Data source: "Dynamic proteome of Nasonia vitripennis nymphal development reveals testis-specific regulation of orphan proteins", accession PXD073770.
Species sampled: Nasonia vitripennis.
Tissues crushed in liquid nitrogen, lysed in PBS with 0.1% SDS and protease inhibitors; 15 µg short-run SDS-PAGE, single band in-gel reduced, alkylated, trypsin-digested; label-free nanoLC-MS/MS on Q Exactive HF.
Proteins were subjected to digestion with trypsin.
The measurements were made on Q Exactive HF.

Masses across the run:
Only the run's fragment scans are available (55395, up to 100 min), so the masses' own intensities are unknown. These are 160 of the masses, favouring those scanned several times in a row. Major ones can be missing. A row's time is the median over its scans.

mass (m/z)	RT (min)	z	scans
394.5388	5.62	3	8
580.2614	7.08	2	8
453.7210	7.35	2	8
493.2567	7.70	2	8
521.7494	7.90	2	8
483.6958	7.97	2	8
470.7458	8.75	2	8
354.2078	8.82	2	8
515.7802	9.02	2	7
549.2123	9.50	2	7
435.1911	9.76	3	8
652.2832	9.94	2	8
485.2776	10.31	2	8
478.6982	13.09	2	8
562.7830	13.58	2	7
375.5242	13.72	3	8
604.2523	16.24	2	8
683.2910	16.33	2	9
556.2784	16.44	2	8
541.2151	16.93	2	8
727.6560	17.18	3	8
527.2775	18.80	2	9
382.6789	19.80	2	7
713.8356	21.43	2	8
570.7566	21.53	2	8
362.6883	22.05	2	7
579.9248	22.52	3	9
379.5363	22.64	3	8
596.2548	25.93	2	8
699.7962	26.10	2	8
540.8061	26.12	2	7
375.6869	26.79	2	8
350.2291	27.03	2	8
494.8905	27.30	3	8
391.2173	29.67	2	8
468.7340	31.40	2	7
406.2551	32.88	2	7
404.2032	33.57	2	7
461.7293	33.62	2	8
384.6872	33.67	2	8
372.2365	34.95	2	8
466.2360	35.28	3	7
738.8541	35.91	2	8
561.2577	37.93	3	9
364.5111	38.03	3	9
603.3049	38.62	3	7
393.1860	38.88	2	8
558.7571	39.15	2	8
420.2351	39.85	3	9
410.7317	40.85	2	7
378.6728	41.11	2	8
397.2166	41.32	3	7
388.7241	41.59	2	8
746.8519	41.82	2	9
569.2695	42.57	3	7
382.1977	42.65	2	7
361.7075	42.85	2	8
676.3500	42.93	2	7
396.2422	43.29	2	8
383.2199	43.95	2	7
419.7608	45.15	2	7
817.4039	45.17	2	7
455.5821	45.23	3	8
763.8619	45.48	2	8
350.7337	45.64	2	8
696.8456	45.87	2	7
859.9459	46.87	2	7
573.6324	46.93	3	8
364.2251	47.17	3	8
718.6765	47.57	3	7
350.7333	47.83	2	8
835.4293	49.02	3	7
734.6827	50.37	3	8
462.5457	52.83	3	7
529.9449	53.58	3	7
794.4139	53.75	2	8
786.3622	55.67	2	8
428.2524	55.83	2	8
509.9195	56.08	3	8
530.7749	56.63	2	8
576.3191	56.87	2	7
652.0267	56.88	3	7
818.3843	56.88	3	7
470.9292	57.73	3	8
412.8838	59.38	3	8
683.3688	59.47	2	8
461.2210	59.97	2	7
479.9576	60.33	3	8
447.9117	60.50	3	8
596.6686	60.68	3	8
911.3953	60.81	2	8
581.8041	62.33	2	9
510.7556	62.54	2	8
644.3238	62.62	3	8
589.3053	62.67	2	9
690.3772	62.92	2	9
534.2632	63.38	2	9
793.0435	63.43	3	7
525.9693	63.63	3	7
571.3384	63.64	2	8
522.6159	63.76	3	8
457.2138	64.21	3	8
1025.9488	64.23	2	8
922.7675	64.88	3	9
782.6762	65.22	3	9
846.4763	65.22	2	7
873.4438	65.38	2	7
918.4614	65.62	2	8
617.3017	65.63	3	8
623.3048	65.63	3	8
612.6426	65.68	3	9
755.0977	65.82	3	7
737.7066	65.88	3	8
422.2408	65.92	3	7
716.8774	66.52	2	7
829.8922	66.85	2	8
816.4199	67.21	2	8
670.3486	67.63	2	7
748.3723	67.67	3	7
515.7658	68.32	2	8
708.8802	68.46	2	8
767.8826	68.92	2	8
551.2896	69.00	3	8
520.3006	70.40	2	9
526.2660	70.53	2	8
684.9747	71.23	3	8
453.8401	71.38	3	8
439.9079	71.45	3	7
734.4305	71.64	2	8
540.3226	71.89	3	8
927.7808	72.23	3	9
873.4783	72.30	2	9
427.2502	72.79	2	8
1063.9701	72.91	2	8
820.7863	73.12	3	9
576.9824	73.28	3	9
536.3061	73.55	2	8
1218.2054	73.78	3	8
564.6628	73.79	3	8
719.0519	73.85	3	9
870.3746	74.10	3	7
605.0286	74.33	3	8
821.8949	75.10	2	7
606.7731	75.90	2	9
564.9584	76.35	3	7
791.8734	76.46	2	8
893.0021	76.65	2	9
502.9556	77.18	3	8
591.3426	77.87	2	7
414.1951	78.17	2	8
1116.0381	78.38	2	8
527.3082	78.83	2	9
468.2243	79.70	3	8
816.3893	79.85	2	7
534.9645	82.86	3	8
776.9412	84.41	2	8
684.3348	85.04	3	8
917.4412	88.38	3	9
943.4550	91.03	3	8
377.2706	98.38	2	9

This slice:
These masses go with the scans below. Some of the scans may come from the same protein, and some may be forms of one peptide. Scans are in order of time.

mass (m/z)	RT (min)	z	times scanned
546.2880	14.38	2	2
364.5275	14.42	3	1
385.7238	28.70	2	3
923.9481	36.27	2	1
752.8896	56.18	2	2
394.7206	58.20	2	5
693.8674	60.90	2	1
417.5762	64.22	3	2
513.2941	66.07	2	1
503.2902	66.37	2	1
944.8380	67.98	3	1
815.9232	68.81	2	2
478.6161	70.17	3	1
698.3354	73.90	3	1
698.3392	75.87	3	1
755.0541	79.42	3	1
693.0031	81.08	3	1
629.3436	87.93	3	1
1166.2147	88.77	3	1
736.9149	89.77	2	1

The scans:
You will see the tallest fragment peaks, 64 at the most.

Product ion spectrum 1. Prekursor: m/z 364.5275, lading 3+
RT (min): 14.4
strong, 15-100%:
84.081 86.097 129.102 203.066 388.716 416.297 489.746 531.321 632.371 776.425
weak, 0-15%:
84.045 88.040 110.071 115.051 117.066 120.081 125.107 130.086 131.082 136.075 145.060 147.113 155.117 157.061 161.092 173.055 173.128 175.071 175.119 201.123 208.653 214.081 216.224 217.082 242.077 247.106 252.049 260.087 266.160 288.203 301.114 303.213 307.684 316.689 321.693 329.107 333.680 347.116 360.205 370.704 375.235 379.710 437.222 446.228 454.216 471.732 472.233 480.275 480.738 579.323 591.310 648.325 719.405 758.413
Interpretation: LSDGSTDLRK
Confidence in the match: very high
Source protein: Citrate synthase (A0A7M7QBU2)
Fragment annotation:
ion	m/z
L/I immonium	86.097
y7	776.425
y7^2+	388.716
y3	416.297
y9^2+	489.746
y1-18	129.102
internal SD	203.066
y4	531.321
K-17 immonium	84.081
y5	632.371
a2	173.128
internal SD-28	175.071
y8^2+	446.228
y1	147.113
y9-18^2+	480.738
internal SDG	260.087
y6	719.405
y6^2+	360.205
b2	201.123
internal GS	145.060
y8-18^2+	437.222
y1-17	130.086
internal DG	173.055
y7-18^2+	379.710
y5^2+	316.689
y2	303.213
y3^2+	208.653
D immonium	88.040
y5-18^2+	307.684
y7-18	758.413
internal GS-28	117.066
internal SDG-18	242.077
internal SDGS	347.116
internal TD	217.082

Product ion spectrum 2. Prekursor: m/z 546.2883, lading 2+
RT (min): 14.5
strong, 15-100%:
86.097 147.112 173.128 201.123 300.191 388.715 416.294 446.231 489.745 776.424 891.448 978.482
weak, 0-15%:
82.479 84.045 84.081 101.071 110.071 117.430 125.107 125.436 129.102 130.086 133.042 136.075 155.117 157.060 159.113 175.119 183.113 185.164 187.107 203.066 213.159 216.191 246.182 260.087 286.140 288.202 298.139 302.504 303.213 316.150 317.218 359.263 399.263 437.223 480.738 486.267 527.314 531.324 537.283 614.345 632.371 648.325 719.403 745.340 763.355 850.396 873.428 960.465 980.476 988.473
Same neutral mass as scan 1, in a different charge state and at about the same time. Shared peaks include that scan's y3, y4, y5, y6, y7, y7^2+, y8^2+ and y9^2+.
Interpretation: LSDGSTDLRK
Confidence in the match: very high
Source protein: Citrate synthase (A0A7M7QBU2)
Fragment annotation:
ion	m/z
L/I immonium	86.097
y9^2+	489.745
y8	891.448
a2	173.128
y9	978.482
y7	776.424
b2	201.123
y3	416.294
y8^2+	446.231
y7^2+	388.715
y1	147.112
y1-18	129.102
y5	632.371
y9-18^2+	480.738
precursor-18^2+	537.283
y6	719.403
K-17 immonium	84.081
y4	531.324
internal SDG	260.087
b3-18	298.139
internal SD	203.066
b2-18	183.113
y9-18	960.465
y1-17	130.086
b3	316.150
internal TDLR	486.267
y2	303.213
y8-18^2+	437.223

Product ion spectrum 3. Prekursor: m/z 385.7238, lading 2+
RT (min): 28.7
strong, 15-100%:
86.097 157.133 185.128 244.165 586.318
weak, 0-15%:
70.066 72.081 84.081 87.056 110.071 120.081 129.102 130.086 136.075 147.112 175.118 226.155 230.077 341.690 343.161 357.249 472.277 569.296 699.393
Interpretation: ALNDLPK
Confidence in the match: very high
Source protein: Citrate synthase (A0A7M7QBU2)
Fragment annotation:
ion	m/z
a2	157.133
L/I immonium	86.097
y2	244.165
y5	586.318
b2	185.128
y3	357.249
internal LND	343.161
y2-18	226.155
internal ND	230.077
y1	147.112
y1-18	129.102
y4	472.277
y5-17	569.296
K-17 immonium	84.081
P immonium	70.066
y6-17^2+	341.690
N immonium	87.056
y1-17	130.086

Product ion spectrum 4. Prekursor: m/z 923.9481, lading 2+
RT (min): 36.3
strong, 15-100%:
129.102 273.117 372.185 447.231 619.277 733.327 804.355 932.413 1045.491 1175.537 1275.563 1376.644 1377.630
Interpretation: VTGNVTTELQANGDSQGR
Confidence in the match: high
Source protein: Cold shock domain-containing protein E1 (100123206, A0A7M7QS03)
Fragment annotation:
ion	m/z
y13	1376.644
y10	1045.491
y9	932.413
b4	372.185
y8	804.355
y7	733.327
y6	619.277
y4	447.231
internal TGN	273.117

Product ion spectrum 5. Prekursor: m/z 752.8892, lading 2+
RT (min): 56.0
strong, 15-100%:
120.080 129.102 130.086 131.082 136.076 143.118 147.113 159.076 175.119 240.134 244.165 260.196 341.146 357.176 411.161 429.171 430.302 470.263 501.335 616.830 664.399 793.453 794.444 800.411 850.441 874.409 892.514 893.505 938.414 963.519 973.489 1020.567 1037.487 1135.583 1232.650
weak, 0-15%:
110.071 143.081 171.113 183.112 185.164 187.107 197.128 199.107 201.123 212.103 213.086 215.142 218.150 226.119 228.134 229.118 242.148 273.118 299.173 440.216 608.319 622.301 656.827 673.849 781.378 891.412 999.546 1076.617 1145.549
Interpretation: SANPDQVEYAGLIK
Confidence in the match: very high
Source protein: Cold shock domain-containing protein E1 (100123206, A0A7M7QS03)
Fragment annotation:
ion	m/z
y1-18	129.102
y11	1232.650
y11^2+	616.830
y7	793.453
b2	159.076
y1	147.113
y8	892.514
internal PDQ	341.146
a2	131.082
y9	1020.567
y6	664.399
y10	1135.583
internal QVE	357.176
Y immonium	136.076
y4	430.302
y1-17	130.086
y2	260.196
internal GL-28	143.118
y5	501.335
y11-17^2+	608.319
internal PD	213.086
internal NP	212.103
internal AGL	242.148
internal VE-28	201.123
internal QV	228.134
b3	273.118
y12^2+	673.849
internal PDQV	440.216
internal VE	229.118
internal GL	171.113

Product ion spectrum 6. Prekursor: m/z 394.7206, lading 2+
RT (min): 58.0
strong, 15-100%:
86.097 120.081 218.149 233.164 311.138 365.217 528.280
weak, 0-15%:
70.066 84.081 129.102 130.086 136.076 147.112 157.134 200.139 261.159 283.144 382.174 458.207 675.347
Interpretation: no peptide assigned

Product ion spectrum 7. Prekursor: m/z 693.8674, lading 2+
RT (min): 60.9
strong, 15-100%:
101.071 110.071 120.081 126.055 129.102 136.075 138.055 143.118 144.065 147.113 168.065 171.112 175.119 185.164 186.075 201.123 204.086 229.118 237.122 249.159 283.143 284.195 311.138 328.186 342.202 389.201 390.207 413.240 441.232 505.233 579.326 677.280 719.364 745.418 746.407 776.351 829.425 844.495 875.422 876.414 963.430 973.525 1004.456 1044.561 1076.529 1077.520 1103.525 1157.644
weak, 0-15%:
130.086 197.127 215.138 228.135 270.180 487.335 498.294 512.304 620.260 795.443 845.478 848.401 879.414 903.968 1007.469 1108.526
Interpretation: LGIVEVVGDDSAGR
Confidence in the match: very high
Source protein: Rho GTPase-activating protein 1 (A0A7M7GEE6)
Fragment annotation:
ion	m/z
y7	677.280
y8	776.351
y10	1004.456
y9	875.422
b3	284.195
y1	175.119
y11	1103.525
internal IVE	342.202
b2	171.112
y4	390.207
y5	505.233
a2	143.118
internal VEV	328.186
b5	512.304
y6	620.260
internal GIV	270.180

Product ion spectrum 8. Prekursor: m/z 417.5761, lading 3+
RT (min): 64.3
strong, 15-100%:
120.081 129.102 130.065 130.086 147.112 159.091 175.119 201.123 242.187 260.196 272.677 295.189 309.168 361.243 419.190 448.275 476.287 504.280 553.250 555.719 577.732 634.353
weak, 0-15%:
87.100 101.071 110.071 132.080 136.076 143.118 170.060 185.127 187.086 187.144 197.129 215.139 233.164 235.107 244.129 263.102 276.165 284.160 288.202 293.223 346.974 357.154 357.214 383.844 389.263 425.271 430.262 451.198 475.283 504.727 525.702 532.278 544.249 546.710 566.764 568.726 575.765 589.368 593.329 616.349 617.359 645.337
Interpretation: LKDFIWSTLK
Confidence in the match: very high
Source protein: Citrate synthase (A0A7M7QBU2)
Fragment annotation:
ion	m/z
W immonium	159.091
F immonium	120.081
y4	448.275
y1-18	129.102
y5	634.353
y1	147.112
b4	504.280
y2	260.196
y5-17^2+	309.168
y1-17	130.086
y3	361.243
a4	476.287
b2	242.187
internal DF	263.102
b5	617.359
internal TL-28	187.144
b3	357.214
a5	589.368
y4-18	430.262
internal TL	215.139
internal DF-28	235.107
internal TL-18	197.129
y5-18	616.349
b4-17^2+	244.129

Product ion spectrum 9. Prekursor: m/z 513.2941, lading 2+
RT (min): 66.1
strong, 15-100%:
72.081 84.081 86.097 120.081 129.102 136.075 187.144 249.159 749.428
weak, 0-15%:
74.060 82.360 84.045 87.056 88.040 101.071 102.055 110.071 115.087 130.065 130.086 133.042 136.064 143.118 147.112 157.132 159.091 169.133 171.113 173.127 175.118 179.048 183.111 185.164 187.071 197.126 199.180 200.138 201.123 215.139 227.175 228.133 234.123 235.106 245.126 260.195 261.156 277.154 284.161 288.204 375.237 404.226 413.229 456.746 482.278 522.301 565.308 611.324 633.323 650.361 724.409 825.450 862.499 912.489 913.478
Interpretation: YIVQFLSR
Confidence in the match: very high
Source protein: Rho GTPase-activating protein 1 (A0A7M7GEE6)
Fragment annotation:
ion	m/z
L/I immonium	86.097
Y immonium	136.075
a2	249.159
F immonium	120.081
y6	749.428
V immonium	72.081
y1	175.118
y5	650.361
b2	277.154
internal LS	201.123
y4	522.301
Q-17 immonium	84.045
Q immonium	101.071
internal LS-28	173.127
internal VQ	228.133
internal VQ-28	200.138
y2-17	245.126
internal LS-18	183.111
y3	375.237

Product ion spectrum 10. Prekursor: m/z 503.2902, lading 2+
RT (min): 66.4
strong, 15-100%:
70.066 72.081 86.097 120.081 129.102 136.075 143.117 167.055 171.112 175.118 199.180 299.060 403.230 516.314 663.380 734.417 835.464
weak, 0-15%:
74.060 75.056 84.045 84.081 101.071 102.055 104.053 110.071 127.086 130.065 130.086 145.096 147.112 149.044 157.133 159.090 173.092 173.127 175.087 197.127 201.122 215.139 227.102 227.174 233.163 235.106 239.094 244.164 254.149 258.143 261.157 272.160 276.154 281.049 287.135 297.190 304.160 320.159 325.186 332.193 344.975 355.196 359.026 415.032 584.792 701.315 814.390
Interpretation: GITAFLVER
Confidence in the match: very high
Source protein: Short/branched chain specific acyl-CoA dehydrogenase, mitochondrial (A0A7M7H8I1)
Fragment annotation:
ion	m/z
L/I immonium	86.097
a2	143.117
y5	663.380
y7	835.464
F immonium	120.081
b2	171.112
y6	734.417
y4	516.314
V immonium	72.081
y1	175.118
y3	403.230
b3-18	254.149
internal TA	173.092
internal TA-28	145.096
b4-18	325.186
b3	272.160
E-18 immonium	84.045
T immonium	74.060
y2	304.160
E immonium	102.055
internal FL-28	233.163
internal FL	261.157
internal IT-18	197.127
internal IT	215.139
internal TAF	320.159
y5^2+	332.193
y2-17	287.135
a3	244.164

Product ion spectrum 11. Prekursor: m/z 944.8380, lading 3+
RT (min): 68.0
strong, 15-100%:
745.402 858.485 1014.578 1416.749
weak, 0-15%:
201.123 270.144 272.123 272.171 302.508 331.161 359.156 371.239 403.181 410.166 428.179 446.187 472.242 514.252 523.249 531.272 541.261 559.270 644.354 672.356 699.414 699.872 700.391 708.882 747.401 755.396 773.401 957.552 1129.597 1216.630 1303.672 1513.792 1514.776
Interpretation: no reliable match

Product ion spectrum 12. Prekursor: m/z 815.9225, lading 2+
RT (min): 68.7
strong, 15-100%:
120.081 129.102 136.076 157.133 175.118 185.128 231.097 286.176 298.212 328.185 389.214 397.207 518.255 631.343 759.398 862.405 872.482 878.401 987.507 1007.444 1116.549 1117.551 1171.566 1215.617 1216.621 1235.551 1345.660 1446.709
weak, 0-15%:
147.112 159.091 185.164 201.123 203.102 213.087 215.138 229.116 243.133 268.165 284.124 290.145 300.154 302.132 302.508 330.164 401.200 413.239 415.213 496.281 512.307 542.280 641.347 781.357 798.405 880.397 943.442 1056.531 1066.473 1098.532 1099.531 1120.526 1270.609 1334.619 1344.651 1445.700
Interpretation: unknown
Several fragments fit a peptide of similar m/z: LATEVEDLQLEVDR, 2+, precursor 815.42. Ions: y1 175.118, b2 185.128, b3 286.176, y2 290.145, y3 389.214, y4 518.255, y5 631.343, y6 759.398, y7 872.482, y8 987.507, y9 1116.549, y10 1215.617

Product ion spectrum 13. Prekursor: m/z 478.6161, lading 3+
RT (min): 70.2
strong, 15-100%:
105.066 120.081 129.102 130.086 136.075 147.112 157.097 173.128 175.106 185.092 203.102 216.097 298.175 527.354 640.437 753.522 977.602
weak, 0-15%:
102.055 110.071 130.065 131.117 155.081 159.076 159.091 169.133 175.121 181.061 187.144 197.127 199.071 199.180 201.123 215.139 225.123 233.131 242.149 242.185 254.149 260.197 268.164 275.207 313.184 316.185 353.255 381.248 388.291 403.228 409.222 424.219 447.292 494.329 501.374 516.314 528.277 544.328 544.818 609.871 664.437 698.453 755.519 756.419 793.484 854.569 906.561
Interpretation: SQIQALEYLLKK
Confidence in the match: very high
Source protein: Outer dynein arm-docking complex subunit 4 (A0A7M7QXK2)
Fragment annotation:
ion	m/z
y1-17	130.086
b2	216.097
y1-18	129.102
Y immonium	136.075
y8	977.602
y1	147.112
y9-17^2+	544.818
y5	664.437
y6	793.484
y9-18^2+	544.328
y7	906.561
y2	275.207
y3	388.291
y10^2+	609.871
E immonium	102.055
internal IQA	313.184
b5	528.277
b2-17	199.071
y4	501.374

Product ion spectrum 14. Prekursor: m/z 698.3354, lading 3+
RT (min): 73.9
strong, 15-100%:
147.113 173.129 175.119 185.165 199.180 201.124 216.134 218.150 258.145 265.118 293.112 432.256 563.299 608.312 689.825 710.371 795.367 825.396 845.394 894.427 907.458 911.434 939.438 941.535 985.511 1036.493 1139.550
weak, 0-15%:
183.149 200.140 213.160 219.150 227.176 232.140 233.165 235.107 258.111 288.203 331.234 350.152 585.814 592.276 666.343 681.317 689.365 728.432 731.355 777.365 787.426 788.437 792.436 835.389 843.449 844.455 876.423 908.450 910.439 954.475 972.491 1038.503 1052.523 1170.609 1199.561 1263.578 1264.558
Interpretation: SKYWETVYEDSM(ox)NLIAK
Confidence in the match: very high
Source protein: Citrate synthase (A0A7M7QBU2)
Fragment annotation:
ion	m/z
y15^2+	939.438
y1	147.113
b7	894.427
y8	907.458
y2	218.150
y2-17	201.124
y9	1036.493
b6	795.367
b2	216.134
y7	792.436
y10	1199.561
y2-18	200.140
y3	331.234
b7-18	876.423
y7-64	728.432

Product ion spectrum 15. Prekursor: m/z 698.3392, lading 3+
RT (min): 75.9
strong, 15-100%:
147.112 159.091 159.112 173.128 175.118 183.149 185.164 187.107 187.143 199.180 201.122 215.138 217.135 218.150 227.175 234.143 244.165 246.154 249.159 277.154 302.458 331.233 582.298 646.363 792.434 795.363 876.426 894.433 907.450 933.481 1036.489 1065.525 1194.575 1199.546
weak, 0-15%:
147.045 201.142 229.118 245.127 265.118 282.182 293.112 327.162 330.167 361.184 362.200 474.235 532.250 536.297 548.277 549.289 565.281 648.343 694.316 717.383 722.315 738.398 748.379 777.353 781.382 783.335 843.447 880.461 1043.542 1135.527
Same precursor as scan 14, but 2 min later. The peaks in common include that scan's b6, b7, y1, y2, y3, y8, y9 and y10.
Interpretation: SKYWETVYEDSM(ox)NLIAK
Confidence in the match: high
Source protein: Citrate synthase (A0A7M7QBU2)
Fragment annotation:
ion	m/z
y2-17	201.122
b7	894.433
y8	907.450
y2	218.150
y1	147.112
b7-18	876.426
y10	1199.546
y9	1036.489
b6	795.363
W immonium	159.091
y3	331.233
b3-18	361.184
internal ETV	330.167
b6-18	777.353
b5	694.316

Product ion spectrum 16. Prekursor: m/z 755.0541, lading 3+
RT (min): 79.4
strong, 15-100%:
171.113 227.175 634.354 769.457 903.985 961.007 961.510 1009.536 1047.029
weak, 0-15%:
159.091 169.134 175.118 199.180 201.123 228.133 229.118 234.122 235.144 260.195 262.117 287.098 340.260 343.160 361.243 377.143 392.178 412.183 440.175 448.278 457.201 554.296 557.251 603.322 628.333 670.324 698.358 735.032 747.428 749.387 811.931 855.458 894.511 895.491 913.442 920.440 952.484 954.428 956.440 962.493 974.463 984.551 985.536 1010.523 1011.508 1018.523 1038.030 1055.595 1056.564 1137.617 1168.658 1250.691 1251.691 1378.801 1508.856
Compared with scan 8, this peptide measures about 1012.43 Da heavier. Shared peaks include that scan's y2, y3, y4 and y5.
Interpretation: AVGDNPSDEKLKDFIWSTLK
Confidence in the match: high
Source protein: Citrate synthase (A0A7M7QBU2)
Fragment annotation:
ion	m/z
y18^2+	1047.029
y15^2+	903.985
b2	171.113
y16^2+ M+1	961.510
y16^2+	961.007
y8	1009.536
y5	634.354
y4	448.278
y7	894.511
y18-18^2+	1038.030
y17^2+	1018.523
y14^2+	855.458
y2	260.195
y9	1137.617
b3	228.133
y16-17^2+	952.484
y6	747.428
internal GDN	287.098
internal PSDEK	557.251
b4	343.160
y10 M+1	1251.691
y10	1250.691
W immonium	159.091
y3	361.243
b5-17	440.175
y18^3+	698.358
b5	457.201
y11	1378.801
y13^2+	811.931
precursor-17^3+	749.387

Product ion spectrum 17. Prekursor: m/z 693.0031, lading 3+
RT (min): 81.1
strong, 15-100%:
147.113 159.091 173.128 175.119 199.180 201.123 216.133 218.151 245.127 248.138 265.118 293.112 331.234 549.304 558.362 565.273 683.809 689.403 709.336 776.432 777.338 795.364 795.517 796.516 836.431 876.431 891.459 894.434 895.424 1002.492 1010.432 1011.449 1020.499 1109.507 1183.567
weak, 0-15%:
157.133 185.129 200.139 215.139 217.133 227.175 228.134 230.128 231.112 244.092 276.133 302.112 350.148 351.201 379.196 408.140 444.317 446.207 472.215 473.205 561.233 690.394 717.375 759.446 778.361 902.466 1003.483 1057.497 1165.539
Against scan 14, the neutral mass is about 16.00 Da lighter. Shared peaks include scan 14's b2, b6, b7, y1, y2 and y3. Shifted by that mass: that scan's y7 to 776.432, y8 to 891.459, y9 to 1020.499, y10 to 1183.567.
Interpretation: SKYWETVYEDSMNLIAK
Confidence in the match: very high
Source protein: Citrate synthase (A0A7M7QBU2)
Fragment annotation:
ion	m/z
y8	891.459
b7	894.434
y9	1020.499
y7	776.432
y10	1183.567
W immonium	159.091
y2	218.151
internal YE-28	265.118
y1	147.113
b6	795.364
b7-18	876.431
y6	689.403
y2-17	201.123
internal YE	293.112
y5	558.362
y3	331.234
internal LI-28	199.180
y9-18	1002.492
b2	216.133
b4	565.273
internal SMNL	446.207
internal IA	185.129
y4	444.317
y9-17	1003.483
internal LI	227.175
a3	351.201
b8	1057.497
internal YW	350.148
internal YED	408.140
y2-18	200.139
y10-18	1165.539
b3	379.196
internal NL	228.134
internal IA-28	157.133

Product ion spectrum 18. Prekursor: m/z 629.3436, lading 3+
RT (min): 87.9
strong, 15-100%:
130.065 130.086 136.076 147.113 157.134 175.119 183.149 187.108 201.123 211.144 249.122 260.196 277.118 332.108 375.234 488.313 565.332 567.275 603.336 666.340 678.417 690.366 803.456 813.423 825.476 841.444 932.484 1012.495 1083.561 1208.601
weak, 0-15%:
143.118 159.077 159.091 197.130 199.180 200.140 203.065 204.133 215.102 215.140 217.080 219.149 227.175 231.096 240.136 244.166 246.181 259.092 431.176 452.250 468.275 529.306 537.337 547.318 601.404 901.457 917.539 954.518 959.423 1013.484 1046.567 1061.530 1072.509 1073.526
Interpretation: LPPGSIIFEEISDEVIK
Confidence in the match: very high
Source protein: Cold shock domain-containing protein E1 (100123206, A0A7M7QS03)
Fragment annotation:
ion	m/z
y6	690.366
b7	678.417
b6	565.332
y7	803.456
y1	147.113
y4	488.313
y8	932.484
b10	1083.561
internal FE	277.118
a2	183.149
internal SI	201.123
b2	211.144
y5	603.336
y2	260.196
internal FE-28	249.122
internal SDE	332.108
y10	1208.601
y1-17	130.086
b8	825.476
y9	1061.530
internal II-28	199.180
b9	954.518
internal SDEV	431.176
internal II	227.175
b6-18	547.318
a6	537.337
b5	452.250
internal SD	203.065
internal EE	259.092
internal EE-28	231.096

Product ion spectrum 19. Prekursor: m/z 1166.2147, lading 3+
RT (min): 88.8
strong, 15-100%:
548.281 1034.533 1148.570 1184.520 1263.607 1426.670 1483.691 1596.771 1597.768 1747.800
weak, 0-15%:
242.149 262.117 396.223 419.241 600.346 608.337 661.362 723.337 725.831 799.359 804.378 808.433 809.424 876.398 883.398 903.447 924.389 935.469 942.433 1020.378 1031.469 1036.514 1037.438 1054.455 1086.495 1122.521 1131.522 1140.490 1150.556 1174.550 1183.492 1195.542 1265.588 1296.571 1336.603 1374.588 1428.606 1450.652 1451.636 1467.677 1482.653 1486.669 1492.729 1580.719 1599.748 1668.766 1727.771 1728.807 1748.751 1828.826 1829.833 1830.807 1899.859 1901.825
Interpretation: GIGSVDAGKDWSYNFATMLGYDNPEFIELMR
Confidence in the match: high
Source protein: Citrate synthase (A0A7M7QBU2)
Fragment annotation:
ion	m/z
y12	1483.691
y8	1034.533
y10	1263.607
y9	1148.570
y13 M+1	1597.768
y13	1596.771
y11	1426.670
y4	548.281
b15-17	1580.719
y14	1727.771
y5	661.362
b13	1336.603
b17-18^2+	876.398
y6	808.433
b11	1086.495
y3	419.241
b15^2+	799.359
y16	1899.859
b16	1668.766
y15	1828.826
b14	1450.652
internal NF	262.117
y9-17	1131.522
b14^2+	725.831
b10-17	883.398
b5-18	396.223
b18-17^2+	942.433

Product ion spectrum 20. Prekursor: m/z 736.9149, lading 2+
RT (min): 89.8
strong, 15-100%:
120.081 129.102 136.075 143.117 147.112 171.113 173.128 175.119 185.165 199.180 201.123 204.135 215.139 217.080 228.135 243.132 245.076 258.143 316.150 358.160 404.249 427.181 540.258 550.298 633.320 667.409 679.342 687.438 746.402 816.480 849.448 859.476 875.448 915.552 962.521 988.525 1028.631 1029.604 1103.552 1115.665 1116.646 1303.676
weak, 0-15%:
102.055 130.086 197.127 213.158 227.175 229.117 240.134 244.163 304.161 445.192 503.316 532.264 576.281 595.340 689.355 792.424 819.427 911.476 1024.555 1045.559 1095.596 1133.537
Interpretation: DELSLVEALVTVGK
Confidence in the match: very high
Source protein: Outer dynein arm-docking complex subunit 4 (A0A7M7QXK2)
Fragment annotation:
ion	m/z
b2	245.076
y9	915.552
y8	816.480
b4-18	427.181
y4	404.249
a2	217.080
y11	1115.665
b3	358.160
y2	204.135
y1-18	129.102
y7	687.438
y1	147.112
y10	1028.631
internal TVG	258.143
y5	503.316
E immonium	102.055
b4	445.192
y1-17	130.086
internal TVG-18	240.134
Likely co-fragmented peptide: TVDKDLFNEALLGLEIFDR, 3+, precursor 736.72. Ions: y1 175.119, b2 201.123, b3 316.150, y4 550.298, y5 679.342, y6 792.424, b7 819.427, y7 849.448, b10 1133.537

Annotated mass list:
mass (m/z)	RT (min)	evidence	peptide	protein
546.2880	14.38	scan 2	LSDGSTDLRK	Citrate synthase (A0A7M7QBU2)
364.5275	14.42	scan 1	LSDGSTDLRK	Citrate synthase (A0A7M7QBU2)
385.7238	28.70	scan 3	ALNDLPK	Citrate synthase (A0A7M7QBU2)
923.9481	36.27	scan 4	VTGNVTTELQANGDSQGR	Cold shock domain-containing protein E1 (A0A7M7QS03)
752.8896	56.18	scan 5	SANPDQVEYAGLIK	Cold shock domain-containing protein E1 (A0A7M7QS03)
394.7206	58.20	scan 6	not assigned	-
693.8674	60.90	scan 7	LGIVEVVGDDSAGR	Rho GTPase-activating protein 1 (A0A7M7GEE6)
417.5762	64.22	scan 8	LKDFIWSTLK	Citrate synthase (A0A7M7QBU2)
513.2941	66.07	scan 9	YIVQFLSR	Rho GTPase-activating protein 1 (A0A7M7GEE6)
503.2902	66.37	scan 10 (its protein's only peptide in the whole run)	GITAFLVER	Short/branched chain specific acyl-CoA dehydrogenase, mitochondrial (A0A7M7H8I1) (rests on one peptide)
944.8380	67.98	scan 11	not assigned	-
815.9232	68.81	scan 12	not assigned	-
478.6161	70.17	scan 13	SQIQALEYLLKK	Outer dynein arm-docking complex subunit 4 (A0A7M7QXK2)
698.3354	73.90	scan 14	SKYWETVYEDSM(ox)NLIAK	Citrate synthase (A0A7M7QBU2)
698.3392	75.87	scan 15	SKYWETVYEDSM(ox)NLIAK	Citrate synthase (A0A7M7QBU2)
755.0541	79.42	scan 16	AVGDNPSDEKLKDFIWSTLK	Citrate synthase (A0A7M7QBU2)
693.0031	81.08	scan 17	SKYWETVYEDSMNLIAK	Citrate synthase (A0A7M7QBU2)
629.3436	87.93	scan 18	LPPGSIIFEEISDEVIK	Cold shock domain-containing protein E1 (A0A7M7QS03)
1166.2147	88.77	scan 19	GIGSVDAGKDWSYNFATMLGYDNPEFIELMR	Citrate synthase (A0A7M7QBU2)
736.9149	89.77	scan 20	DELSLVEALVTVGK	Outer dynein arm-docking complex subunit 4 (A0A7M7QXK2)

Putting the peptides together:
- Scans 1, 2, 3, 8, 14, 15, 16, 17 and 19: 6 peptides of Citrate synthase (A0A7M7QBU2). These scans cover residues 25-34, 153-159, 191-207, 225-255 and 317-336 of its 463 residues.
- Scans 4, 5 and 18: 3 peptides of Cold shock domain-containing protein E1 (100123206, A0A7M7QS03). These scans cover residues 199-216, 337-353 and 707-720 of its 893 residues.
- Scans 7 and 9: 2 peptides of Rho GTPase-activating protein 1 (A0A7M7GEE6). These scans cover residues 123-136 and 425-432 of its 489 residues.
- Scans 13 and 20: 2 peptides of Outer dynein arm-docking complex subunit 4 (A0A7M7QXK2). These scans cover residues 221-232 and 258-271 of its 654 residues.